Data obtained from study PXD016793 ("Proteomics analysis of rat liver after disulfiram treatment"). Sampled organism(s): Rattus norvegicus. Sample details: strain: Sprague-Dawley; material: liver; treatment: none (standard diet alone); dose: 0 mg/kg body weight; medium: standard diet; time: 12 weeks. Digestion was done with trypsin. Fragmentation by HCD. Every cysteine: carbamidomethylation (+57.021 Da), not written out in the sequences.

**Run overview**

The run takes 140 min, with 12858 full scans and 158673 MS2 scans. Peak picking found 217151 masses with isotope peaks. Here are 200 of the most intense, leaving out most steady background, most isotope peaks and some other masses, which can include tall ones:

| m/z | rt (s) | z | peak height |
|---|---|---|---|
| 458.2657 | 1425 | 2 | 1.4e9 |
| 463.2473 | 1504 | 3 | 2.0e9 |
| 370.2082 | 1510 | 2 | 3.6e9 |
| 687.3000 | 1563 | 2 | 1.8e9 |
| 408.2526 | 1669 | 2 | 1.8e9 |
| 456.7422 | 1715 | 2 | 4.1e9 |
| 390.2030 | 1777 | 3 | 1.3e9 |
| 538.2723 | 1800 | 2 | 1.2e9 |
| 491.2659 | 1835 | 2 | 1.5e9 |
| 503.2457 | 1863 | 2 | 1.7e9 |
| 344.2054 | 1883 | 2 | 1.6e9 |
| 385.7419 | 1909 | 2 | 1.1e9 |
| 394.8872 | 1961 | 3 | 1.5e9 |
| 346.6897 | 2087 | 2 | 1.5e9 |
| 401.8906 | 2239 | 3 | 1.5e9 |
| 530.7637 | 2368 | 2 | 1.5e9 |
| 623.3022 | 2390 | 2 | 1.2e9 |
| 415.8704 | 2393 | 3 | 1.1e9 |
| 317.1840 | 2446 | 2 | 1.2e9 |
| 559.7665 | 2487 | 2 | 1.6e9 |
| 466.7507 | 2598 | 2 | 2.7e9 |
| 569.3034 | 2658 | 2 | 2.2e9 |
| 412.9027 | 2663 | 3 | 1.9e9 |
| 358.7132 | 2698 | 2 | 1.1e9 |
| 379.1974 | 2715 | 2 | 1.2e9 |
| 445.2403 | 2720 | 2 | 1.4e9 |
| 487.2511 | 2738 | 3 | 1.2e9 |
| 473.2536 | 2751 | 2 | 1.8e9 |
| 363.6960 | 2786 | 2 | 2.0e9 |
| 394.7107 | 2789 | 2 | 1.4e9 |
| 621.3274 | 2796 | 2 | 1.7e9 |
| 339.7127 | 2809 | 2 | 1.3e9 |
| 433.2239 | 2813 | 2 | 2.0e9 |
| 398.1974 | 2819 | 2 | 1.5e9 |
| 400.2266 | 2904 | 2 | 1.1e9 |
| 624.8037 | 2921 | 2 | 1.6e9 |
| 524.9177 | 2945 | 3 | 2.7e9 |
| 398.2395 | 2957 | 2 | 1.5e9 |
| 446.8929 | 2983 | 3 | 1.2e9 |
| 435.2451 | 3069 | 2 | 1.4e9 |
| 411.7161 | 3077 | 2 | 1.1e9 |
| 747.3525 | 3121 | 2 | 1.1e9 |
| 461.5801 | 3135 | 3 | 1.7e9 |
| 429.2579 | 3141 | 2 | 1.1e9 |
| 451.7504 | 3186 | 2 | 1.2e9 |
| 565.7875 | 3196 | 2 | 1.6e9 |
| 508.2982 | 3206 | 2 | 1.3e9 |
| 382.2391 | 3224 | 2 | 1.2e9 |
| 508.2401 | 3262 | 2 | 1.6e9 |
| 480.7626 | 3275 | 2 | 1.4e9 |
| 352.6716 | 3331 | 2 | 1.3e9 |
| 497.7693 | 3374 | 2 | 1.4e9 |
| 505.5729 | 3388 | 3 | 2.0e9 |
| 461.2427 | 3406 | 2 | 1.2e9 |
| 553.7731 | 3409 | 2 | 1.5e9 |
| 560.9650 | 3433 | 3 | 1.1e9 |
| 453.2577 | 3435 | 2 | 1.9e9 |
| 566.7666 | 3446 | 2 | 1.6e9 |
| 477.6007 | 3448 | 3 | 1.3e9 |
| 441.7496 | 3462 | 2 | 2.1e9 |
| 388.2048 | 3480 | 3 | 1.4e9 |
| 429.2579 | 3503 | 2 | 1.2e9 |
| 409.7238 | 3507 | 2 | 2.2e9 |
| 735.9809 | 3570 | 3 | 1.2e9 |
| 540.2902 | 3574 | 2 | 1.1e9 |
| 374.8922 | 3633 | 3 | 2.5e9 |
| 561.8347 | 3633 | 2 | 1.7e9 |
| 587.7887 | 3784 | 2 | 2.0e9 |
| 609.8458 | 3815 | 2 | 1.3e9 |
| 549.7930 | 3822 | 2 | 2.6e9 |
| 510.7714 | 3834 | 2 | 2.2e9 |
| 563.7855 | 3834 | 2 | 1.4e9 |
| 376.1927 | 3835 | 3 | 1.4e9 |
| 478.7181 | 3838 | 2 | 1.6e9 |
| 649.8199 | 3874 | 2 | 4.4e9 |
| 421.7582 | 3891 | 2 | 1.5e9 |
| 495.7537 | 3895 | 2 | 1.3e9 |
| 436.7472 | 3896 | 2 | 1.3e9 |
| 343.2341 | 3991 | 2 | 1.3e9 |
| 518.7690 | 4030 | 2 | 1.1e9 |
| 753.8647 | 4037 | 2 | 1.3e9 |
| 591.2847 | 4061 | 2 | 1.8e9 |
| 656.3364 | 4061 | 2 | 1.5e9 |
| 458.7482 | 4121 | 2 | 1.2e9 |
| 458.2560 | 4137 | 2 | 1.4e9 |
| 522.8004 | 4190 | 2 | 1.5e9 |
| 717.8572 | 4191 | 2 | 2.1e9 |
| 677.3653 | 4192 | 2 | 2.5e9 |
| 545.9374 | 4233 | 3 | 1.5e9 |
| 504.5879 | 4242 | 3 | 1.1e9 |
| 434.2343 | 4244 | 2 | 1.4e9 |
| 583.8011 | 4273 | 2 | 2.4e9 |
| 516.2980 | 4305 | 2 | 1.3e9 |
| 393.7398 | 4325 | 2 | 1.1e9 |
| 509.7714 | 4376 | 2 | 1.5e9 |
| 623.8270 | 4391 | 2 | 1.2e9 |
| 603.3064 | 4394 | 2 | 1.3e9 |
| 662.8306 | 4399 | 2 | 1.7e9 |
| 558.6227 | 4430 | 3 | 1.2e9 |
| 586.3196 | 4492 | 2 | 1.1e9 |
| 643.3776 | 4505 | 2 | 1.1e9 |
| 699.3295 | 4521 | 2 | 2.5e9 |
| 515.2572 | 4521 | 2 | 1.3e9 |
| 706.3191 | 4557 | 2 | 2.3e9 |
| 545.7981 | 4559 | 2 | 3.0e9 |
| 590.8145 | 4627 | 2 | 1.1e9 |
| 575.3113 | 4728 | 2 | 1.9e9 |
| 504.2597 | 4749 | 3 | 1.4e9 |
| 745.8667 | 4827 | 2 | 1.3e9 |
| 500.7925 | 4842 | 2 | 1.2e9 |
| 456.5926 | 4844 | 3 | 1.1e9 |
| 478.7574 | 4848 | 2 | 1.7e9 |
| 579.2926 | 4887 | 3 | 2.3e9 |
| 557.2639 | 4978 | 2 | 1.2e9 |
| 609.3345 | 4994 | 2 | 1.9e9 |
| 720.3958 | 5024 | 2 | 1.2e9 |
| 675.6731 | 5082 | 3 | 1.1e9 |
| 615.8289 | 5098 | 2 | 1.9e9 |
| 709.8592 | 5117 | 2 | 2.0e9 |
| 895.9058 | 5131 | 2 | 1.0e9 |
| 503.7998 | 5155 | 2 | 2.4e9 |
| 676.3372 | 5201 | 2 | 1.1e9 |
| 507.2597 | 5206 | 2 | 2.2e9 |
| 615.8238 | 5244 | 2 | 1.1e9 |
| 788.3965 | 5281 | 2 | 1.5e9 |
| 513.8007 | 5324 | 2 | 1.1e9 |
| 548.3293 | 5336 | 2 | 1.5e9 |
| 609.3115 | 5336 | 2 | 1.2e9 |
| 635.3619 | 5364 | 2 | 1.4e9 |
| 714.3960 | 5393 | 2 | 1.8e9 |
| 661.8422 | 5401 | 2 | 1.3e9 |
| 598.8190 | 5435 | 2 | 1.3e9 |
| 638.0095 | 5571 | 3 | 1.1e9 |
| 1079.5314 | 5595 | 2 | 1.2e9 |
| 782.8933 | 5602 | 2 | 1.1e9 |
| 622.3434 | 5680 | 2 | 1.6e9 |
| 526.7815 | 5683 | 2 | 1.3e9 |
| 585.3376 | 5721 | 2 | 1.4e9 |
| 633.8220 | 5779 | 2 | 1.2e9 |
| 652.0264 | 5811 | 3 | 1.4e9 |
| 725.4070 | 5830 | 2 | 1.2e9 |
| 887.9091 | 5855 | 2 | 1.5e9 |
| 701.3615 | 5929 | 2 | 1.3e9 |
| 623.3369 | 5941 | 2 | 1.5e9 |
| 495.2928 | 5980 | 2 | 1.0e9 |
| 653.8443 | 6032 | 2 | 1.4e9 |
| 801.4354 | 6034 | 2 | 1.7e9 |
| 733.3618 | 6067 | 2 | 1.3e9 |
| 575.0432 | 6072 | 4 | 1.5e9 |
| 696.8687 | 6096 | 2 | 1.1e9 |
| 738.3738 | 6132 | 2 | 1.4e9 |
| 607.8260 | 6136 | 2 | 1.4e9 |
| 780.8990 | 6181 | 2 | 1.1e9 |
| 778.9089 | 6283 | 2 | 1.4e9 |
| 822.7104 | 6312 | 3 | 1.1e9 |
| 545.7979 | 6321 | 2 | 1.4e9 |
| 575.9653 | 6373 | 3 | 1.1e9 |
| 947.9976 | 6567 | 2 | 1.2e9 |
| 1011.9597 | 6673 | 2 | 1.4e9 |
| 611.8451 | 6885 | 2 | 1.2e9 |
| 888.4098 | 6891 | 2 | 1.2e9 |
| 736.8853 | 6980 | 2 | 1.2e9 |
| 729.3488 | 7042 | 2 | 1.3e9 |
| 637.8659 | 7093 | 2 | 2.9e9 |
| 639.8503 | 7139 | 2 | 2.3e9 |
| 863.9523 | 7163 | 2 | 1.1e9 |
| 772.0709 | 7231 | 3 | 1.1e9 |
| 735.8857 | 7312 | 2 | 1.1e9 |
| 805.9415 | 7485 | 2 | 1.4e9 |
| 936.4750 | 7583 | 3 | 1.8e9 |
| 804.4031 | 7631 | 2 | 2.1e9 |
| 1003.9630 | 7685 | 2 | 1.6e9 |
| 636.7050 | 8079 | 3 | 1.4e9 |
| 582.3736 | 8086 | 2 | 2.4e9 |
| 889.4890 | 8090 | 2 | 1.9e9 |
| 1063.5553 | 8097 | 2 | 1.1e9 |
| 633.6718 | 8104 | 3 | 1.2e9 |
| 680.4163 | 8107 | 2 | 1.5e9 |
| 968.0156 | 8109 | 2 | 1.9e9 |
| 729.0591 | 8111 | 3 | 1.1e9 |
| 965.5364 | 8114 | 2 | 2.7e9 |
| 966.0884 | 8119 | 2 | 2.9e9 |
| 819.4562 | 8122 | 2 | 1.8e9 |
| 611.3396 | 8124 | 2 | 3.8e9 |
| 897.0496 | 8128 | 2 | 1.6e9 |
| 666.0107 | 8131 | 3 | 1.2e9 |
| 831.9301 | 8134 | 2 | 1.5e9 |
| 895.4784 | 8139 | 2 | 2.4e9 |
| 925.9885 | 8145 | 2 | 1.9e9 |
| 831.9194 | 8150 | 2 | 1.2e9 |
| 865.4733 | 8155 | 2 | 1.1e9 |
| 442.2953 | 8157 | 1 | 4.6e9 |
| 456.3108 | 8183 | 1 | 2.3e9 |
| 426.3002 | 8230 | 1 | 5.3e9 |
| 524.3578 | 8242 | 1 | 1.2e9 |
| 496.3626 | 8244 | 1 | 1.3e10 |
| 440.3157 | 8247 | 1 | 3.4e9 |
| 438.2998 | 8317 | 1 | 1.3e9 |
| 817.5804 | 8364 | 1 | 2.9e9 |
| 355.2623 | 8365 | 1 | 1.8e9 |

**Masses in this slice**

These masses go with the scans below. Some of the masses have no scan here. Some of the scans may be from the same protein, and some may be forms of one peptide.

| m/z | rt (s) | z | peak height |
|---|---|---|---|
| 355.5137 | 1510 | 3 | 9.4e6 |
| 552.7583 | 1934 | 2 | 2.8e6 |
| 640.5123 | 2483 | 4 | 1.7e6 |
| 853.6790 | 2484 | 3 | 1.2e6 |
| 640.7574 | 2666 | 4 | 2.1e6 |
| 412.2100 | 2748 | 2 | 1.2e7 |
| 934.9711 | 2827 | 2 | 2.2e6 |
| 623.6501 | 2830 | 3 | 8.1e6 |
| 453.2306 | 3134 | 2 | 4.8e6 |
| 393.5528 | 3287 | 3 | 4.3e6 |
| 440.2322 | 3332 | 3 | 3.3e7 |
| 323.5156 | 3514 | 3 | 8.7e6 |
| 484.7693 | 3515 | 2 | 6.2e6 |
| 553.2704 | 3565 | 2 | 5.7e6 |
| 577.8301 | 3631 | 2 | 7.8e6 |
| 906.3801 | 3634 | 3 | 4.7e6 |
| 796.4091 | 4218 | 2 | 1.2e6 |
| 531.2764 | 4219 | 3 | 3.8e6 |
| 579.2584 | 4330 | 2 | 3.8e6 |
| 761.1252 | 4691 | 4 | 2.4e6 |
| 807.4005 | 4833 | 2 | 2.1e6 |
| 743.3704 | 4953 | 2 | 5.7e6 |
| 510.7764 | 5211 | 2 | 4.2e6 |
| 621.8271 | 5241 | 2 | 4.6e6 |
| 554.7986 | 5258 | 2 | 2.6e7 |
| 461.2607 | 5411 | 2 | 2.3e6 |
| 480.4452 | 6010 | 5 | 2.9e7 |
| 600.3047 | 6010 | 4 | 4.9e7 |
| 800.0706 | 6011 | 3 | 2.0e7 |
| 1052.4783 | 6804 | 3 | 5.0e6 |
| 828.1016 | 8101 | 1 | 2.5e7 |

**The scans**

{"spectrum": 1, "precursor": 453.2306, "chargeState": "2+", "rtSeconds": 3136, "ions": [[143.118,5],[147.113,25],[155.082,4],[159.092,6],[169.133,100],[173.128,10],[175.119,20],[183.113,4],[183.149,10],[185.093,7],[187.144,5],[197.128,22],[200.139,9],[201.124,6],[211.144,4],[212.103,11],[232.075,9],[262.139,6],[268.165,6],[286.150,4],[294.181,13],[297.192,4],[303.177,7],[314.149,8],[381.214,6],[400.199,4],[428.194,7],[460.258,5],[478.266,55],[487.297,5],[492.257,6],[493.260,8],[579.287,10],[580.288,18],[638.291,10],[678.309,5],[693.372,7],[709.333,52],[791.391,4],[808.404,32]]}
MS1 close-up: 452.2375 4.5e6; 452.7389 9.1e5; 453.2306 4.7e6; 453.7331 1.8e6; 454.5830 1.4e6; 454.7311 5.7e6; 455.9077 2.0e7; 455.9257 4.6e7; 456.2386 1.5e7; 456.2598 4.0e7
Sequences that fit:
  PVACPSFK - very strong, 99%
Source protein: Poly [ADP-ribose] polymerase (Parp3, A0A8I5ZLL0)
Annotated peaks:
- y1, 147.113
- a2, 169.133
- internal PS, 185.093
- b2, 197.128
- internal AC, 232.075
- b3, 268.165
- y2, 294.181
- y3, 381.214
- a4, 400.199
- b4, 428.194
- y4-H2O, 460.258
- y4, 478.266
- y5, 638.291
- y6, 709.333
- y7, 808.404

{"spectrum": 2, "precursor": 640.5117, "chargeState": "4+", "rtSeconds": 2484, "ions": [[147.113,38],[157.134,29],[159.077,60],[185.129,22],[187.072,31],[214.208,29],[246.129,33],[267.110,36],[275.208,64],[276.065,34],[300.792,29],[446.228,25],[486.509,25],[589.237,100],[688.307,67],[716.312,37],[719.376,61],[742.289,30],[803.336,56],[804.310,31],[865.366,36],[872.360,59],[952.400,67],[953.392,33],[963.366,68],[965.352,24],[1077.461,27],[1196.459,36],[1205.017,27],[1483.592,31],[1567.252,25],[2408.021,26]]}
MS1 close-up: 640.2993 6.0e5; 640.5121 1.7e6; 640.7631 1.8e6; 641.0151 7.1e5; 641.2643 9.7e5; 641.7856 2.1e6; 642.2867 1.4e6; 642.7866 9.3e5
Sequences that fit:
  KCNGEVDCITGEDESGCEEDKK - strong, 90%
Source protein: Complement factor I (Cfi, Q9WUW3)
Annotated peaks:
- y1, 147.113
- internal TG, 159.077
- internal GE, 187.072
- y2, 275.208
- internal DC, 276.065
- b5, 589.237
- b6, 688.307
- y13²⁺, 742.289
- b7, 803.336
- b14²⁺, 804.310
- y7, 865.366
- y8, 952.400
- b8, 963.366
- y10, 1196.459
- y13, 1483.592

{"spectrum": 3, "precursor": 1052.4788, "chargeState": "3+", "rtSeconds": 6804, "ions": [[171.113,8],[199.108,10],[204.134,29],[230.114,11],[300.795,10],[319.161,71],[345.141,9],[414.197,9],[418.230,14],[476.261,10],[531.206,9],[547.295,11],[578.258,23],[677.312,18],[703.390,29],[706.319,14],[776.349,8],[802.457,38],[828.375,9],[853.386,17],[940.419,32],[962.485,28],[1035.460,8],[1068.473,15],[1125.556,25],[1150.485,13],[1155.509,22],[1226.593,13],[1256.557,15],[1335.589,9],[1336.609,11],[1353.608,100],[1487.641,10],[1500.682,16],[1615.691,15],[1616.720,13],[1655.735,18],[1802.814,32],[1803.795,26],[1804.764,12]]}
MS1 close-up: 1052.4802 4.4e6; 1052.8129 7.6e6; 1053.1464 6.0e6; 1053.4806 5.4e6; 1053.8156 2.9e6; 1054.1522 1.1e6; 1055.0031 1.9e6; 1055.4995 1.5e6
Sequences that fit:
  APHGLAGVVCYTQDADFPTSQSFQCVN[Deamidated]GK - very strong, 99%
Source protein: Complement factor I (Cfi, Q9WUW3)
Annotated peaks:
- internal GL, 171.113
- internal PT, 199.108
- y2, 204.134
- internal TQ, 230.114
- y3, 319.161
- internal TQD, 345.141
- internal PTSQ, 414.197
- y4, 418.230
- b5, 476.261
- b6, 547.295
- y5, 578.258
- y12²⁺, 677.312
- b8, 703.390
- y6, 706.319
- b9, 802.457
- b16²⁺, 828.375
- y7, 853.386
- y8, 940.419
- b10, 962.485
- b20-H2O²⁺, 1035.460
- y9, 1068.473
- b11, 1125.556
- y10, 1155.509
- b12, 1226.593
- y11, 1256.557
- y12-H2O, 1335.589
- y12, 1353.608
- y13, 1500.682
- y14, 1615.691
- b16, 1655.735
- b17, 1802.814

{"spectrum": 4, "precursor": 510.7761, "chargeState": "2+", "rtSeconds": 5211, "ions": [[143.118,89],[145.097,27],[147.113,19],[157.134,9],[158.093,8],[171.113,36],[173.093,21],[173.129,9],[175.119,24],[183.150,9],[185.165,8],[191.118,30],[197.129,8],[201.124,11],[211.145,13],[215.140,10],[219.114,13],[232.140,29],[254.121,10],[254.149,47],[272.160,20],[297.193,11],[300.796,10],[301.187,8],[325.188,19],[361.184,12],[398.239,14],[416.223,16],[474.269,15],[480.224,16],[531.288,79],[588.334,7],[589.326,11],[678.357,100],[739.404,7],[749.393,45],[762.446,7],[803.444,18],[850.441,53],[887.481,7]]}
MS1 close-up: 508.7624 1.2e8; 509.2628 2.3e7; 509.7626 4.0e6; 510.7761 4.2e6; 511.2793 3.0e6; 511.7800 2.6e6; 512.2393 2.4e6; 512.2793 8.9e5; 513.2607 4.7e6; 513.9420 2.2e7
Sequences that fit:
  GITAFGLEGR - very strong, 99%
Source protein: Granzyme A (Gzma, Q8CJF4)
Annotated peaks:
- a2, 143.118
- internal TA-CO, 145.097
- y1-NH3, 158.093
- b2, 171.113
- internal TA, 173.093
- y1, 175.119
- internal AF-CO, 191.118
- internal IT-H2O, 197.129
- internal IT, 215.140
- internal AF, 219.114
- y2, 232.140
- b3-H2O, 254.149
- b3, 272.160
- b4-H2O, 325.188
- y3, 361.184
- y4, 474.269
- y5, 531.288
- y6, 678.357
- y7, 749.393
- y8, 850.441

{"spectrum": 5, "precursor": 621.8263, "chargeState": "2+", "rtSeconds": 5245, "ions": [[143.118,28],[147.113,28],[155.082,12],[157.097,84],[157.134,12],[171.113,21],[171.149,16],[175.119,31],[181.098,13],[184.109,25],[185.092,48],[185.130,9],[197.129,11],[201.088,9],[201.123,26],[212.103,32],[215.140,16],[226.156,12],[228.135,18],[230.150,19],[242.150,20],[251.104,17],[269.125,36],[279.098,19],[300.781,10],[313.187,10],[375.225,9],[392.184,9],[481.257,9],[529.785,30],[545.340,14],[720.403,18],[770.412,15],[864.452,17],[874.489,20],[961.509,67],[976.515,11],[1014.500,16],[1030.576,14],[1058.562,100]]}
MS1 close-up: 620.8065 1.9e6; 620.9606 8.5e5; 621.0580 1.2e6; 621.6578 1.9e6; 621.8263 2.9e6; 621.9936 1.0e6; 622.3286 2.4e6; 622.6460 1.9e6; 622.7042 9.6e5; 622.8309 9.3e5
Sequences that fit:
  SPPPGFDSVIAR - strong, 90%
Source protein: Poly [ADP-ribose] polymerase (Parp3, A0A8I5ZLL0)
Annotated peaks:
- internal PG, 155.082
- a2, 157.097
- internal IA-CO, 157.134
- y1, 175.119
- b2, 185.092
- internal IA, 185.130
- y9²⁺, 481.257
- y10²⁺, 529.785
- y5, 545.340
- y8, 864.452
- y9, 961.509
- y10, 1058.562

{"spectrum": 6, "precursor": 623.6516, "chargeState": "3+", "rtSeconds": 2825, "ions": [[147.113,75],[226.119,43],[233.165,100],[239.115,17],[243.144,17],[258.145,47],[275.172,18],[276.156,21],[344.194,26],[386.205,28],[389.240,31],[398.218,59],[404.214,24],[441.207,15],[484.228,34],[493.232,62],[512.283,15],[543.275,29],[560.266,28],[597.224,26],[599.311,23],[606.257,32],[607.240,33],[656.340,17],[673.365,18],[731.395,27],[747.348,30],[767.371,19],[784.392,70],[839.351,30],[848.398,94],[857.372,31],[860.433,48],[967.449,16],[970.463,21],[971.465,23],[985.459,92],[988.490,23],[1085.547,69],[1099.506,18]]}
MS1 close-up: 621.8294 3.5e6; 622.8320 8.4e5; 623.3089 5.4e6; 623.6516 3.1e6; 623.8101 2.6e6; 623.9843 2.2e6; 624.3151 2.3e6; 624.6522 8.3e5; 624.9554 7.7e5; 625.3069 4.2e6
Sequences that fit:
  KNTPASGQPQEDLVEQK - very strong, 99%
Source protein: Complement factor I (Cfi, Q9WUW3)
Annotated peaks:
- y1, 147.113
- b2-NH3, 226.119
- b2, 243.144
- y2-NH3, 258.145
- y2, 275.172
- b3, 344.194
- y3-H2O, 386.205
- y3, 404.214
- internal PASGQ, 441.207
- b5, 512.283
- y9²⁺, 543.275
- b6, 599.311
- b7, 656.340
- y6, 731.395
- b8-NH3, 767.371
- b8, 784.392
- y7, 860.433
- y8-NH3, 971.465
- y8, 988.490
- y9, 1085.547

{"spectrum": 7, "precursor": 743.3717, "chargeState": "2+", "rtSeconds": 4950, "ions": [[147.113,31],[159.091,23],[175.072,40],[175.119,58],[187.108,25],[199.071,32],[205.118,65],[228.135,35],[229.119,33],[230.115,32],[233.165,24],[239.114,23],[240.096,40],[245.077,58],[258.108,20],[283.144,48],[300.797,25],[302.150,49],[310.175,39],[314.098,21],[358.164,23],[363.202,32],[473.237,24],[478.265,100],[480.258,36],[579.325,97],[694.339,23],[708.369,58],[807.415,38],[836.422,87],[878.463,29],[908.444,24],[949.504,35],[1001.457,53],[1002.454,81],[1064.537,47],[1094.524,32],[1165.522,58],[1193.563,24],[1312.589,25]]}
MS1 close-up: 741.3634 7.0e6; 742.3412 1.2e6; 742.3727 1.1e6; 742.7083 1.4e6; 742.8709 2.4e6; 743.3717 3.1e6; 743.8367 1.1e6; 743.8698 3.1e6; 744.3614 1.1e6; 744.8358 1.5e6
Sequences that fit:
  HTQLVEQLDESSV isolated at M+1 - strong, 90%
Source protein: Semaphorin-4G (Sema4g, A6JHH1)
Annotated peaks:
- y2-H2O, 187.108
- y2, 205.118
- b2, 239.114
- internal LDE, 358.164
- b4, 480.258
- b5, 579.325
- b6, 708.369
- b7, 836.422
- b8, 949.504
- b9, 1064.537
- b10, 1193.563

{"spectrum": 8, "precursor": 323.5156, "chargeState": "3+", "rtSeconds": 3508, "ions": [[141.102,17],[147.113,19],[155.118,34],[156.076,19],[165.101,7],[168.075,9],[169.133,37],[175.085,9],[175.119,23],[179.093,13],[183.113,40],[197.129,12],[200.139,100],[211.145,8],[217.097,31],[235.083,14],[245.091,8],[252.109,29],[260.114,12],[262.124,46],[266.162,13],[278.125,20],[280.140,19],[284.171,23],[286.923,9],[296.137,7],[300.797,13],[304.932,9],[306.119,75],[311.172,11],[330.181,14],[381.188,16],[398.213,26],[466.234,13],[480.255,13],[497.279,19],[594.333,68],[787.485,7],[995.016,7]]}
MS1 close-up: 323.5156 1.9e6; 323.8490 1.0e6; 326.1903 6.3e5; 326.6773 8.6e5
Sequences that fit:
  FNIPVNHK - very strong, 99%
Source protein: Complement factor I (Cfi, Q9WUW3)
Annotated peaks:
- y1, 147.113
- b2-NH3, 245.091
- y2-H2O, 266.162
- y2, 284.171
- internal PVN, 311.172
- y3-NH3, 381.188
- y3, 398.213
- y4-NH3, 480.255
- y4, 497.279
- y5, 594.333

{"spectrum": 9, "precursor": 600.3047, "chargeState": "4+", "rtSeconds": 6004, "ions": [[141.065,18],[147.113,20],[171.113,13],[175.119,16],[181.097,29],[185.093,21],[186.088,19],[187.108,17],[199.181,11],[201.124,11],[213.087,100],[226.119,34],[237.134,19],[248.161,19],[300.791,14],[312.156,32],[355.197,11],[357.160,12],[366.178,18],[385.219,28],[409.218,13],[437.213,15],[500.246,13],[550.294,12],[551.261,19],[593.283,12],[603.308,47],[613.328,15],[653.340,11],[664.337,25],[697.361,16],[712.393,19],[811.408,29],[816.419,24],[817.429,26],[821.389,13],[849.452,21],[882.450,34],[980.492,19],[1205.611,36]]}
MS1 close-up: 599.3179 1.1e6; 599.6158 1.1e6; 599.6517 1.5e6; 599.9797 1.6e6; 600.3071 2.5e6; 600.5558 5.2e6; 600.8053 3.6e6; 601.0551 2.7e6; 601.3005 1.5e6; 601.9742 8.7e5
Sequences that fit:
  GGAEVHIFAPDVPQMHVIDHTK - very strong, 99%
Source protein: ES1 protein homolog, mitochondrial (P56571)
Annotated peaks:
- y1, 147.113
- internal PD-CO, 185.093
- b3, 186.088
- internal PD, 213.087
- internal PQ, 226.119
- internal VH, 237.134
- y2, 248.161
- internal PDV, 312.156
- internal PQM, 357.160
- internal EVH, 366.178
- y3, 385.219
- internal AEVH, 437.213
- y4, 500.246
- b6, 551.261
- internal PQMHV, 593.283
- y10²⁺, 603.308
- y5, 613.328
- b7, 664.337
- y6, 712.393
- b8, 811.408
- y7, 849.452
- b9, 882.450
- y8, 980.492
- y10, 1205.611

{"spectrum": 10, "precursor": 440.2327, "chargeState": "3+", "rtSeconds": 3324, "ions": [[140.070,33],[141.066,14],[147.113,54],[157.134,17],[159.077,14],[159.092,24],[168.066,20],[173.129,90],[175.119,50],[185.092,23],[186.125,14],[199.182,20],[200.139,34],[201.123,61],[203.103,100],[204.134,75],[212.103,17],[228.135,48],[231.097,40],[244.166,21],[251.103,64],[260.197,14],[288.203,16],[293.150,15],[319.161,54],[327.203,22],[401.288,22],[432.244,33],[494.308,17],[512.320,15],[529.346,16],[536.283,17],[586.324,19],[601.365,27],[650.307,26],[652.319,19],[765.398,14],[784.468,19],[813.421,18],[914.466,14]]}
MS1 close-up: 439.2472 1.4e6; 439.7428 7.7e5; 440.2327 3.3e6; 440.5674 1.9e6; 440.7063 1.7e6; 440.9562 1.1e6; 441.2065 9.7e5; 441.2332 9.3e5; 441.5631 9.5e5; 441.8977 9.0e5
Sequences that fit:
  HTHEGDLQLLR - strong, 90%
Source protein: Granzyme A (Gzma, Q8CJF4)
Annotated peaks:
- y1, 175.119
- y2, 288.203
- y3, 401.288
- y4-NH3, 512.320
- y4, 529.346

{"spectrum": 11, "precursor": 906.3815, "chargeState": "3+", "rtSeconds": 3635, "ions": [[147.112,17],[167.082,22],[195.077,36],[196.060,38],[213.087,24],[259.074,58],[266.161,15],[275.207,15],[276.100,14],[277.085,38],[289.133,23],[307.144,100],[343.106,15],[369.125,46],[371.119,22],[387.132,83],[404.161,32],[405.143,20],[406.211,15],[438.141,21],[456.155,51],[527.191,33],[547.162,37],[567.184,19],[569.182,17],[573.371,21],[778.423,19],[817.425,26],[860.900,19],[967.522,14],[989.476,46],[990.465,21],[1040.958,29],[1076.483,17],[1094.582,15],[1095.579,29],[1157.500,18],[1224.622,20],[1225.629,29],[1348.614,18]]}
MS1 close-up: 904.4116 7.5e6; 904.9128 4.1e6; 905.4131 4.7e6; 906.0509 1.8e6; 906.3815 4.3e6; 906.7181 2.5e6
Sequences that fit:
  EM[Oxidation]QCAGTSDGSIDACKGDSGGPLVCK isolated at M+1 - strong, 90%
Source protein: Complement factor I (Cfi, Q9WUW3)
Annotated peaks:
- y1, 147.112
- b2-CH4SO, 213.087
- b2-H2O, 259.074
- internal M[Oxidation]Q, 276.100
- b2, 277.085
- y2-H2O, 289.133
- y2, 307.144
- b3-H2O, 387.132
- b3, 405.143
- y3, 406.211
- b4-H2O, 547.162
- y8, 817.425
- y17²⁺, 860.900
- y10, 989.476
- y21²⁺, 1040.958
- y22²⁺, 1076.483

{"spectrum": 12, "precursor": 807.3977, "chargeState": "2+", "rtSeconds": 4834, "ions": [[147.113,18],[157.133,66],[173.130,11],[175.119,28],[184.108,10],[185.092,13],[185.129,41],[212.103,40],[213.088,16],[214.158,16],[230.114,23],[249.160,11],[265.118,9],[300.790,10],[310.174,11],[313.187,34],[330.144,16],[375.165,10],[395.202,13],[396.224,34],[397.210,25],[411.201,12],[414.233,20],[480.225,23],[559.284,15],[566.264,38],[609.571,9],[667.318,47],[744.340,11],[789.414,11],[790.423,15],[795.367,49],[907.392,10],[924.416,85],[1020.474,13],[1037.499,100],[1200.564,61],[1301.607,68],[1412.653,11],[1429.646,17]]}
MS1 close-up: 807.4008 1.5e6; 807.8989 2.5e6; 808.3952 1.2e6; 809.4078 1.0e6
Sequences that fit:
  AIQTYLEQTGNGYR - very strong, 99%
Source protein: Poly [ADP-ribose] polymerase (Parp3, A0A8I5ZLL0)
Annotated peaks:
- a2, 157.133
- y1, 175.119
- b2, 185.129
- internal QT-H2O, 212.103
- internal QT, 230.114
- internal TY, 265.118
- b3, 313.187
- y3, 395.202
- b4-H2O, 396.224
- b4-NH3, 397.210
- b4, 414.233
- b5-H2O, 559.284
- y5, 566.264
- y6, 667.318
- y7, 795.367
- y8-NH3, 907.392
- y8, 924.416
- y9-NH3, 1020.474
- y9, 1037.499
- y10, 1200.564
- y11, 1301.607
- y12-NH3, 1412.653

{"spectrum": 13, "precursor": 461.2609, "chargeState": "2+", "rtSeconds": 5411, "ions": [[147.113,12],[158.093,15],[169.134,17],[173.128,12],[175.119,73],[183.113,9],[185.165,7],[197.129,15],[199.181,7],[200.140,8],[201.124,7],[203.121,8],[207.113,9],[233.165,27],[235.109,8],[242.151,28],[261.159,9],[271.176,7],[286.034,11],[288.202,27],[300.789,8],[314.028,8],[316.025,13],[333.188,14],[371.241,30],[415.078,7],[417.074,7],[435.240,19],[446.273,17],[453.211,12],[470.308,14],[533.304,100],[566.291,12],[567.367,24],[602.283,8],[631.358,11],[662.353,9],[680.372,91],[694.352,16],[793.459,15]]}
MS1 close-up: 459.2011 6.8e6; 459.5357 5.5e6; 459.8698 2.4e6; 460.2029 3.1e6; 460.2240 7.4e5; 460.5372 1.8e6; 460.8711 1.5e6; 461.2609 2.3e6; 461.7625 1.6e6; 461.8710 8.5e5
Sequences that fit:
  GALFSLSAR - strong, 95%
Source protein: Semaphorin-4G (Sema4g, A6JHH1)
Annotated peaks:
- y1-NH3, 158.093
- internal SL-CO, 173.128
- y1, 175.119
- internal SL-H2O, 183.113
- internal SL, 201.124
- internal FS-CO, 207.113
- internal LF-CO, 233.165
- internal FS, 235.109
- b3, 242.151
- internal LF, 261.159
- y3, 333.188
- y4, 446.273
- y5, 533.304
- y6, 680.372
- y7, 793.459

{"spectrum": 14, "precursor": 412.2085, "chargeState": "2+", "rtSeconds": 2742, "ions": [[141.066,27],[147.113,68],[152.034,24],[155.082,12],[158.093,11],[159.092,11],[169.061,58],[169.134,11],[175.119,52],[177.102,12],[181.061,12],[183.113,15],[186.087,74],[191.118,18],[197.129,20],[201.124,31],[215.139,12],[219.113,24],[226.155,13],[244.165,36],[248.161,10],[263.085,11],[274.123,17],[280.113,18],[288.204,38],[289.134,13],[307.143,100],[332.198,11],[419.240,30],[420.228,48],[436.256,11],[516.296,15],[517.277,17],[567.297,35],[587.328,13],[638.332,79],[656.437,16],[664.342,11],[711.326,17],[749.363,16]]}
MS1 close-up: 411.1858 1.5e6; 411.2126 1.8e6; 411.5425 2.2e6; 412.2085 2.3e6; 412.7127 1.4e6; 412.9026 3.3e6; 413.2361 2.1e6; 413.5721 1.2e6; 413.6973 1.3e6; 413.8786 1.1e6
Sequences that fit:
  GQAFLCK - very strong, 99%
Source protein: Complement factor I (Cfi, Q9WUW3)
Annotated peaks:
- y1, 147.113
- a2, 158.093
- b2-NH3, 169.061
- b2, 186.087
- internal AF-CO, 191.118
- internal AF, 219.113
- internal LC, 274.123
- y2-H2O, 289.134
- y2, 307.143
- internal AFL, 332.198
- y3, 420.228
- b5, 517.277
- y4, 567.297
- y5, 638.332
- y6-NH3, 749.363

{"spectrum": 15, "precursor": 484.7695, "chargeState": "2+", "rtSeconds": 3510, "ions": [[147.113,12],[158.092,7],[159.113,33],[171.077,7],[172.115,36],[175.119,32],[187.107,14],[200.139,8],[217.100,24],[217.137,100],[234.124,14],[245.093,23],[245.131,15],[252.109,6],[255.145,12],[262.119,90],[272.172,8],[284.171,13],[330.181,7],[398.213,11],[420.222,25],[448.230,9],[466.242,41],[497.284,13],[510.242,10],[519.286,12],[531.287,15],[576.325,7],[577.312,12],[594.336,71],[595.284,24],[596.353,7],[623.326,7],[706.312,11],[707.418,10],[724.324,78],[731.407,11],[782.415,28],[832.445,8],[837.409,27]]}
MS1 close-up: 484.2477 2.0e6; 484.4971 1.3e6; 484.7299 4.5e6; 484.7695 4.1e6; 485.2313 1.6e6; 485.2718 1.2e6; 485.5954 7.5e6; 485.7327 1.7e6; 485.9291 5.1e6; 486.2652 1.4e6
The same neutral mass as scan 8, in a different charge state and at about the same time. The peaks in common include that scan's y1, y2, y3, y4 and y5.
Sequences that fit:
  FNIPVNHK - very strong, 99%
Source protein: Complement factor I (Cfi, Q9WUW3)
Annotated peaks:
- y1, 147.113
- a2, 234.124
- b2-NH3, 245.093
- b2, 262.119
- y2, 284.171
- y3, 398.213
- internal PVNH, 448.230
- y4, 497.284
- y5-NH3, 577.312
- y5, 594.336
- y6, 707.418
Likely co-fragmented peptide: MLEEGSFR, charge 2, m/z 484.73; its peaks: y1 175.119, b2 245.131, y4 466.242, y5 595.284, y6 724.324, y7 837.409

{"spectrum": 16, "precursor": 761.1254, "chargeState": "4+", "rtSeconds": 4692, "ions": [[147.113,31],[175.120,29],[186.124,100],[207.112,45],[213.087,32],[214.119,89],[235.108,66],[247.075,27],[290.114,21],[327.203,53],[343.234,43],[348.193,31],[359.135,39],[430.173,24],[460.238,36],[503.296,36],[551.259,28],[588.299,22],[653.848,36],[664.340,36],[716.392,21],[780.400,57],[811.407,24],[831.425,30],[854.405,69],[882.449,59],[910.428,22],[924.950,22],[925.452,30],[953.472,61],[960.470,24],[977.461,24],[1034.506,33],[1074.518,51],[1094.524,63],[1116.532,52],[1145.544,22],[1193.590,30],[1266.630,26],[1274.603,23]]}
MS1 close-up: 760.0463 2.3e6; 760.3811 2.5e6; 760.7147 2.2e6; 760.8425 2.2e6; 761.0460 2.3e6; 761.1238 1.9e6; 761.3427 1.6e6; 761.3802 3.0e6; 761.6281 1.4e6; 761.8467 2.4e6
Against scan 9, this peptide measures about 643.28 Da heavier. Recurring here: scan 9's b6, b7, b8, b9 and y1. Moved by the same mass, divided by the ion's charge: scan 9's y10²⁺ to 924.950 (y16²⁺ here).
Sequences that fit:
  GGAEVHIFAPDVPQM[Oxidation]HVIDHTKGEPSEK - strong, 90%
Source protein: ES1 protein homolog, mitochondrial (P56571)
Annotated peaks:
- y1, 147.113
- y4, 460.238
- b6, 551.259
- b12-H2O²⁺, 588.299
- b7, 664.340
- b8, 811.407
- b9, 882.449
- y16²⁺, 924.950
- y16²⁺ M+1, 925.452
- b11, 1094.524
- b12, 1193.590
Likely co-fragmented peptide: MDGTYVCSYTPVK, charge 2, m/z 760.84; its peaks: b2 247.075, y3 343.234, y7 854.405, y8 953.472, y9 1116.532, y11 1274.603

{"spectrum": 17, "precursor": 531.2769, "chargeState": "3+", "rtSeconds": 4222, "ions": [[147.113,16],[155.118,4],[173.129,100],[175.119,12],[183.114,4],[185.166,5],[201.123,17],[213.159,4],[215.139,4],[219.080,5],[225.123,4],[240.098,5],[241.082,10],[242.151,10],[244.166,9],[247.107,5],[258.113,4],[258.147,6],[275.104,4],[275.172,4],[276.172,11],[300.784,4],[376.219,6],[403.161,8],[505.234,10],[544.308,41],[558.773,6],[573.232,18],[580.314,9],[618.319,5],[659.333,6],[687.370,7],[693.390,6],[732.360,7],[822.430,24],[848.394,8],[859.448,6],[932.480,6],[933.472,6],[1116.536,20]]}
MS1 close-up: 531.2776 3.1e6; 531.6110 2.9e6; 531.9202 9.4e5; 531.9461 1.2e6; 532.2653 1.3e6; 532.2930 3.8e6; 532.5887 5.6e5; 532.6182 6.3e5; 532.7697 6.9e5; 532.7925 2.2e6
Sequences that fit:
  TVFKPCSLDPATQK - very strong, 99%
Source protein: Poly [ADP-ribose] polymerase (Parp3, A0A8I5ZLL0)
Annotated peaks:
- y1, 147.113
- a2, 173.129
- b2-H2O, 183.114
- b2, 201.123
- y2-NH3, 258.147
- y2, 275.172
- internal FK, 276.172
- y3, 376.219
- y5, 544.308
- y10²⁺, 558.773
- internal PCSLD, 573.232
- y6, 659.333
- y8, 859.448
- y10, 1116.536

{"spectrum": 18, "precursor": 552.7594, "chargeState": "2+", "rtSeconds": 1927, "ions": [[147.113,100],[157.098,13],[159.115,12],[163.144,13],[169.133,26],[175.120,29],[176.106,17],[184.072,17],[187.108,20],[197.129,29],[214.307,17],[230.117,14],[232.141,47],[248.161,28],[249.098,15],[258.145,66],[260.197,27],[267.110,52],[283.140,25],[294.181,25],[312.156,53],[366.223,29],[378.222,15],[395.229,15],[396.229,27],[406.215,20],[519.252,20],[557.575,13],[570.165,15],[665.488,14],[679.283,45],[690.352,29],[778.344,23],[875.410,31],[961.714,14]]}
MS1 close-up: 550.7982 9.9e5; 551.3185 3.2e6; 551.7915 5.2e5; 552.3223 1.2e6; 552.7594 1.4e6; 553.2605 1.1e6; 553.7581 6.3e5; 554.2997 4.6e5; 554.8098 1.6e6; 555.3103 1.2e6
Sequences that fit:
  AGTPVCATN[Deamidated]GR - very strong, 98%
Source protein: Complement factor I (Cfi, Q9WUW3)
Annotated peaks:
- y1, 175.120
- b3, 230.117
- y2, 232.141
- y5, 519.252
- y6, 679.283
- y7, 778.344
- y8, 875.410

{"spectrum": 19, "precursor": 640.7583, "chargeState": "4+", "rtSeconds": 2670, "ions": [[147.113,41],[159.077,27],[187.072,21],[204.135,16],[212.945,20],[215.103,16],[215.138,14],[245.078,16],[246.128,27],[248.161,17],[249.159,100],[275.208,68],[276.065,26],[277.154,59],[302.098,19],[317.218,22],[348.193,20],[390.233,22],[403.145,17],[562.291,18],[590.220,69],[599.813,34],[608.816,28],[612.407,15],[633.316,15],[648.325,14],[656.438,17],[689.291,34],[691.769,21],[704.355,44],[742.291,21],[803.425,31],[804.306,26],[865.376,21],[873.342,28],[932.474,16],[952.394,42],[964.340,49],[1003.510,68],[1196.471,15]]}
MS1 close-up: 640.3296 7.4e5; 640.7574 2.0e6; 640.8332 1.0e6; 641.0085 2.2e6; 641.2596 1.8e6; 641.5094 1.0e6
Against scan 2, the neutral mass is about 0.99 Da heavier. The peaks in common include scan 2's y1, y2, y7, y8, y10 and y13²⁺. Moved by the same mass: that scan's b5 to 590.220, b6 to 689.291, b7 to 804.306, b8 to 964.340.
Sequences that fit:
  KCN[Deamidated]GEVDCITGEDESGCEEDKK - strong, 95%
Source protein: Complement factor I (Cfi, Q9WUW3)
Annotated peaks:
- y1, 147.113
- y2, 275.208
- internal N[Deamidated]GE, 302.098
- y3, 390.233
- internal TGED, 403.145
- b5, 590.220
- y5, 648.325
- b6, 689.291
- y12²⁺, 691.769
- y13²⁺, 742.291
- b7, 804.306
- y7, 865.376
- y8, 952.394
- b8, 964.340
- y10, 1196.471

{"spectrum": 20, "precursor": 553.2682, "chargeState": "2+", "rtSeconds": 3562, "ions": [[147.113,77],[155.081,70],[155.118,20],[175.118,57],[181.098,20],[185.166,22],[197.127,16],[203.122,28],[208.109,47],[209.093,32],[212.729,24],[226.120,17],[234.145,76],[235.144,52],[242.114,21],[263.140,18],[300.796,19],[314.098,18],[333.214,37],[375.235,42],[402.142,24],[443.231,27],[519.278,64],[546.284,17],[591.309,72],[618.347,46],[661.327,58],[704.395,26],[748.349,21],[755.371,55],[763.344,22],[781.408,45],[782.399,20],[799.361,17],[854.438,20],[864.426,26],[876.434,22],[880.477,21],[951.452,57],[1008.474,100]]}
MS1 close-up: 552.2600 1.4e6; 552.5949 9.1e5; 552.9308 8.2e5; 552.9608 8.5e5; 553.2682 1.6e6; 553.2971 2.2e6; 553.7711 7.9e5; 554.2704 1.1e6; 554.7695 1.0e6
Sequences that fit:
  PGSCITDSLR - very strong, 99%
Source protein: Semaphorin-4G (Sema4g, A6JHH1)
Annotated peaks:
- b2, 155.081
- y1, 175.118
- b3, 242.114
- y3, 375.235
- b4, 402.142
- y5, 591.309
- y6, 704.395
- y7, 864.426
- y8, 951.452
- y9, 1008.474

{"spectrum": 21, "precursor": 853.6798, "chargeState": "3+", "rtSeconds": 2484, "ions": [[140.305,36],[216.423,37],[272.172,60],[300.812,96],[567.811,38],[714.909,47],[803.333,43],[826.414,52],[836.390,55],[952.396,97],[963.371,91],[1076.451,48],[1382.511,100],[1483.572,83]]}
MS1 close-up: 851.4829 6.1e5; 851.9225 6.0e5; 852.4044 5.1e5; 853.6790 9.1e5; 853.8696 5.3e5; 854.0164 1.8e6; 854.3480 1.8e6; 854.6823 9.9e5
Same neutral mass as scan 2, at another charge and at about the same time. Recurring here: scan 2's b7, b8, y8 and y13.
Sequences that fit:
  KCNGEVDCITGEDESGCEEDKK - weak, 60%
Source protein: Complement factor I (Cfi, Q9WUW3), if the peptide is right
Annotated peaks:
- b7, 803.333
- y8, 952.396
- b8, 963.371
- b9, 1076.451
- y12, 1382.511
- y13, 1483.572

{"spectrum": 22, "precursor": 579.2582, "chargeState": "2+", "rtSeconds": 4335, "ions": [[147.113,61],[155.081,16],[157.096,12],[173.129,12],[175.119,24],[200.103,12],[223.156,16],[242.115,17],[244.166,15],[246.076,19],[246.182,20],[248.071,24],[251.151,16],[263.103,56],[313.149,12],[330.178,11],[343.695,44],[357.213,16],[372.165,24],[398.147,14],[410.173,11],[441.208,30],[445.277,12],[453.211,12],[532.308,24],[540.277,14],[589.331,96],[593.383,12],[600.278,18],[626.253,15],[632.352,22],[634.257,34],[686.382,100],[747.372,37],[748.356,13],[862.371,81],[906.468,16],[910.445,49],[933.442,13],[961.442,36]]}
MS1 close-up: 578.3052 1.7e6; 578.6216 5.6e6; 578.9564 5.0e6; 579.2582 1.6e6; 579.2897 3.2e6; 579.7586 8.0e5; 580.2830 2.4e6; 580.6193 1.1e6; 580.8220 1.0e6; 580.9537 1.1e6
Sequences that fit:
  SCYDCILAR - strong, 90%
Source protein: Semaphorin-4G (Sema4g, A6JHH1)
Annotated peaks:
- y1, 175.119
- b2, 248.071
- y5, 632.352
- y6, 747.372
- y7, 910.445

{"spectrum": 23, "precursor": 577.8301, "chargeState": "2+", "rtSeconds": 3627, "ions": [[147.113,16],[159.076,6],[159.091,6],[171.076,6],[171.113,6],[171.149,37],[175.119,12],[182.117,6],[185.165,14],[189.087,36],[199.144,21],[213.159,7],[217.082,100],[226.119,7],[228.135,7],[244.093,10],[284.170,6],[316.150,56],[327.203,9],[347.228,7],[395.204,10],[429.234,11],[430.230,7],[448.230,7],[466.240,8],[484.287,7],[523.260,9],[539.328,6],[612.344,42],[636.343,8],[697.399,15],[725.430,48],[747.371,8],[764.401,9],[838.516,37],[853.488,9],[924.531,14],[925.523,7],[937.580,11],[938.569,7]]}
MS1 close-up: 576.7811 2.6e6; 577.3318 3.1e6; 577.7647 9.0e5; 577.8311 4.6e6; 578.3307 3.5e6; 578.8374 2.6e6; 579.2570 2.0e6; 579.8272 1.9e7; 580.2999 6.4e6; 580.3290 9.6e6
Sequences that fit:
  SEVILGAHSIK isolated at M+1 - strong, 90%
Source protein: Granzyme A (Gzma, Q8CJF4)
Annotated peaks:
- y1, 147.113
- internal LG, 171.113
- internal VI-CO, 185.165
- a2, 189.087
- internal VI, 213.159
- b2, 217.082
- b3, 316.150
- y3, 347.228
- b4, 429.234
- y4, 484.287
- y6, 612.344
- y7, 725.430
- y8, 838.516
- y9, 937.580

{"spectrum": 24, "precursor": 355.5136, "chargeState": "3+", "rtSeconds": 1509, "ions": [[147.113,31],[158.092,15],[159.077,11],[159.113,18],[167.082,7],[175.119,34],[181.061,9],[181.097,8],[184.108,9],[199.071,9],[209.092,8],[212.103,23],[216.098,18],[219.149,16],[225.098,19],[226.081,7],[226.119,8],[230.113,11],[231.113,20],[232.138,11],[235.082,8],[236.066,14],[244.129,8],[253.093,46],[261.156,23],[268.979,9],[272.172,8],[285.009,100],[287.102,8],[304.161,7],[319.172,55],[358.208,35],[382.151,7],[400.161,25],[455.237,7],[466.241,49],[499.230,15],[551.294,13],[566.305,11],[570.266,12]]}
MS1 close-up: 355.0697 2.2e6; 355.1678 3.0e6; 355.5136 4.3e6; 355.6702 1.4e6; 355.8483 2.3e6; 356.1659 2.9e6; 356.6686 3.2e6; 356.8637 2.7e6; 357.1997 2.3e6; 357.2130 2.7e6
Sequences that fit:
  DHFVAHPNK - very strong, 99%
Source protein: Poly [ADP-ribose] polymerase (Parp3, A0A8I5ZLL0)
Annotated peaks:
- y1, 147.113
- a2, 225.098
- b2-H2O, 235.082
- y2-NH3, 244.129
- b2, 253.093
- y2, 261.156
- y3, 358.208
- b3-H2O, 382.151
- b3, 400.161
- internal HFVA, 455.237
- b4, 499.230
- y5, 566.305
- b5, 570.266

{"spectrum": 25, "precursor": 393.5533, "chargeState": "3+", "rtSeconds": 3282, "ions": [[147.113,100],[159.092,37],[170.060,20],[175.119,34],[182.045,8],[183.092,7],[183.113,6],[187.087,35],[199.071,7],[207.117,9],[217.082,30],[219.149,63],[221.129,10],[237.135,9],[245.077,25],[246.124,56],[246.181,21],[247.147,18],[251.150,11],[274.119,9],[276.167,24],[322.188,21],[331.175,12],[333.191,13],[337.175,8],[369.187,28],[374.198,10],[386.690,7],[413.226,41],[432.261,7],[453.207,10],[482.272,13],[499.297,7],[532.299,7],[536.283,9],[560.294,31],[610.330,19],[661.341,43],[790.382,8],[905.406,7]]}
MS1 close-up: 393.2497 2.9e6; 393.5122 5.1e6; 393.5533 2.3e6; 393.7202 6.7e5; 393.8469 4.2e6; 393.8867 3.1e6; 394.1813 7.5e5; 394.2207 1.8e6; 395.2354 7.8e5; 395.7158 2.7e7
Sequences that fit:
  RPDLQHVWK - very strong, 99%
Source protein: Poly [ADP-ribose] polymerase (Parp3, A0A8I5ZLL0)
Annotated peaks:
- y1, 147.113
- immonium W, 159.092
- b2-NH3, 237.135
- y2, 333.191
- b3, 369.187
- b6²⁺, 374.198
- y3, 432.261
- b4, 482.272
- b5, 610.330

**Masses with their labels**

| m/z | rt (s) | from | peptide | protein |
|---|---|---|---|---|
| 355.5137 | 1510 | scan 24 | DHFVAHPNK | Parp3 |
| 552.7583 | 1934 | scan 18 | AGTPVCATN[Deamidated]GR | Cfi |
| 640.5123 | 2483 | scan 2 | KCNGEVDCITGEDESGCEEDKK | Cfi |
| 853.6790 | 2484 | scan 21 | KCNGEVDCITGEDESGCEEDKK (uncertain) | Cfi, if the peptide is right |
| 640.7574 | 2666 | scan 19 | KCN[Deamidated]GEVDCITGEDESGCEEDKK | Cfi |
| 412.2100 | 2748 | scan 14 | GQAFLCK | Cfi |
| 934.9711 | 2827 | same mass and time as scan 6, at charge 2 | KNTPASGQPQEDLVEQK | Cfi |
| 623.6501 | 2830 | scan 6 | KNTPASGQPQEDLVEQK | Cfi |
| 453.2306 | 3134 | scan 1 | PVACPSFK | Parp3 |
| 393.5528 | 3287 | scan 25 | RPDLQHVWK | Parp3 |
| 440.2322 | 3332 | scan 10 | HTHEGDLQLLR | Gzma |
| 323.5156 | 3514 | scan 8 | FNIPVNHK | Cfi |
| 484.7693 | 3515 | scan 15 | FNIPVNHK | Cfi |
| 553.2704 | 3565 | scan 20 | PGSCITDSLR | Sema4g |
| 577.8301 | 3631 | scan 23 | SEVILGAHSIK isolated at M+1 | Gzma |
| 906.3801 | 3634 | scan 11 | EM[Oxidation]QCAGTSDGSIDACKGDSGGPLVCK isolated at M+1 | Cfi |
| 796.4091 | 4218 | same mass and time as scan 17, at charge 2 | TVFKPCSLDPATQK | Parp3 |
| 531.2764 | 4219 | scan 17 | TVFKPCSLDPATQK | Parp3 |
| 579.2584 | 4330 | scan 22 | SCYDCILAR | Sema4g |
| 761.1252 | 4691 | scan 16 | GGAEVHIFAPDVPQM[Oxidation]HVIDHTKGEPSEK | ES1 protein homolog, mitochondrial (P56571) |
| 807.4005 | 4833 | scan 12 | AIQTYLEQTGNGYR | Parp3 |
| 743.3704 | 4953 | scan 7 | HTQLVEQLDESSV isolated at M+1 | Sema4g |
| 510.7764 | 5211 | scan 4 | GITAFGLEGR | Gzma |
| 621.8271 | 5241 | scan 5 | SPPPGFDSVIAR | Parp3 |
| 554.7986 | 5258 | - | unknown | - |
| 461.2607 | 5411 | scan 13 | GALFSLSAR | Sema4g |
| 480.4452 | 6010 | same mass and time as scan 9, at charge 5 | GGAEVHIFAPDVPQMHVIDHTK | ES1 protein homolog, mitochondrial (P56571) |
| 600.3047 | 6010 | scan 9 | GGAEVHIFAPDVPQMHVIDHTK | ES1 protein homolog, mitochondrial (P56571) |
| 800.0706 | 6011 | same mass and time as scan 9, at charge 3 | GGAEVHIFAPDVPQMHVIDHTK | ES1 protein homolog, mitochondrial (P56571) |
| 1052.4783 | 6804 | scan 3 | APHGLAGVVCYTQDADFPTSQSFQCVN[Deamidated]GK | Cfi |
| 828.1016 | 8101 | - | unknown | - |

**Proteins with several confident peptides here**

- Scans 1, 5, 12, 17, 24 and 25: 6 peptides of Poly [ADP-ribose] polymerase (Parp3, A0A8I5ZLL0). These scans cover residues 138-146, 171-184, 331-353, 454-465 and 492-499 of its 526 residues.
- Scans 2, 3, 6, 8, 11, 14, 15, 18 and 19: 7 peptides of Complement factor I (Cfi, Q9WUW3). These scans cover residues 19-35, 73-83, 173-180, 210-238, 266-272, 282-303 and 528-553 of its 604 residues. Scan 21 may belong here too.
- Scans 4, 10 and 23: 3 peptides of Granzyme A (Gzma, Q8CJF4). These scans cover residues 76-86, 108-118 and 223-232 of its 261 residues.
- Scans 7, 13, 20 and 22: 4 peptides of Semaphorin-4G (Sema4g, A6JHH1). These scans cover residues 74-82, 372-381, 511-519 and 825-837 of its 837 residues.
- Scans 9 and 16: 2 peptides of ES1 protein homolog, mitochondrial (P56571). These scans cover residues 71-98 of its 266 residues.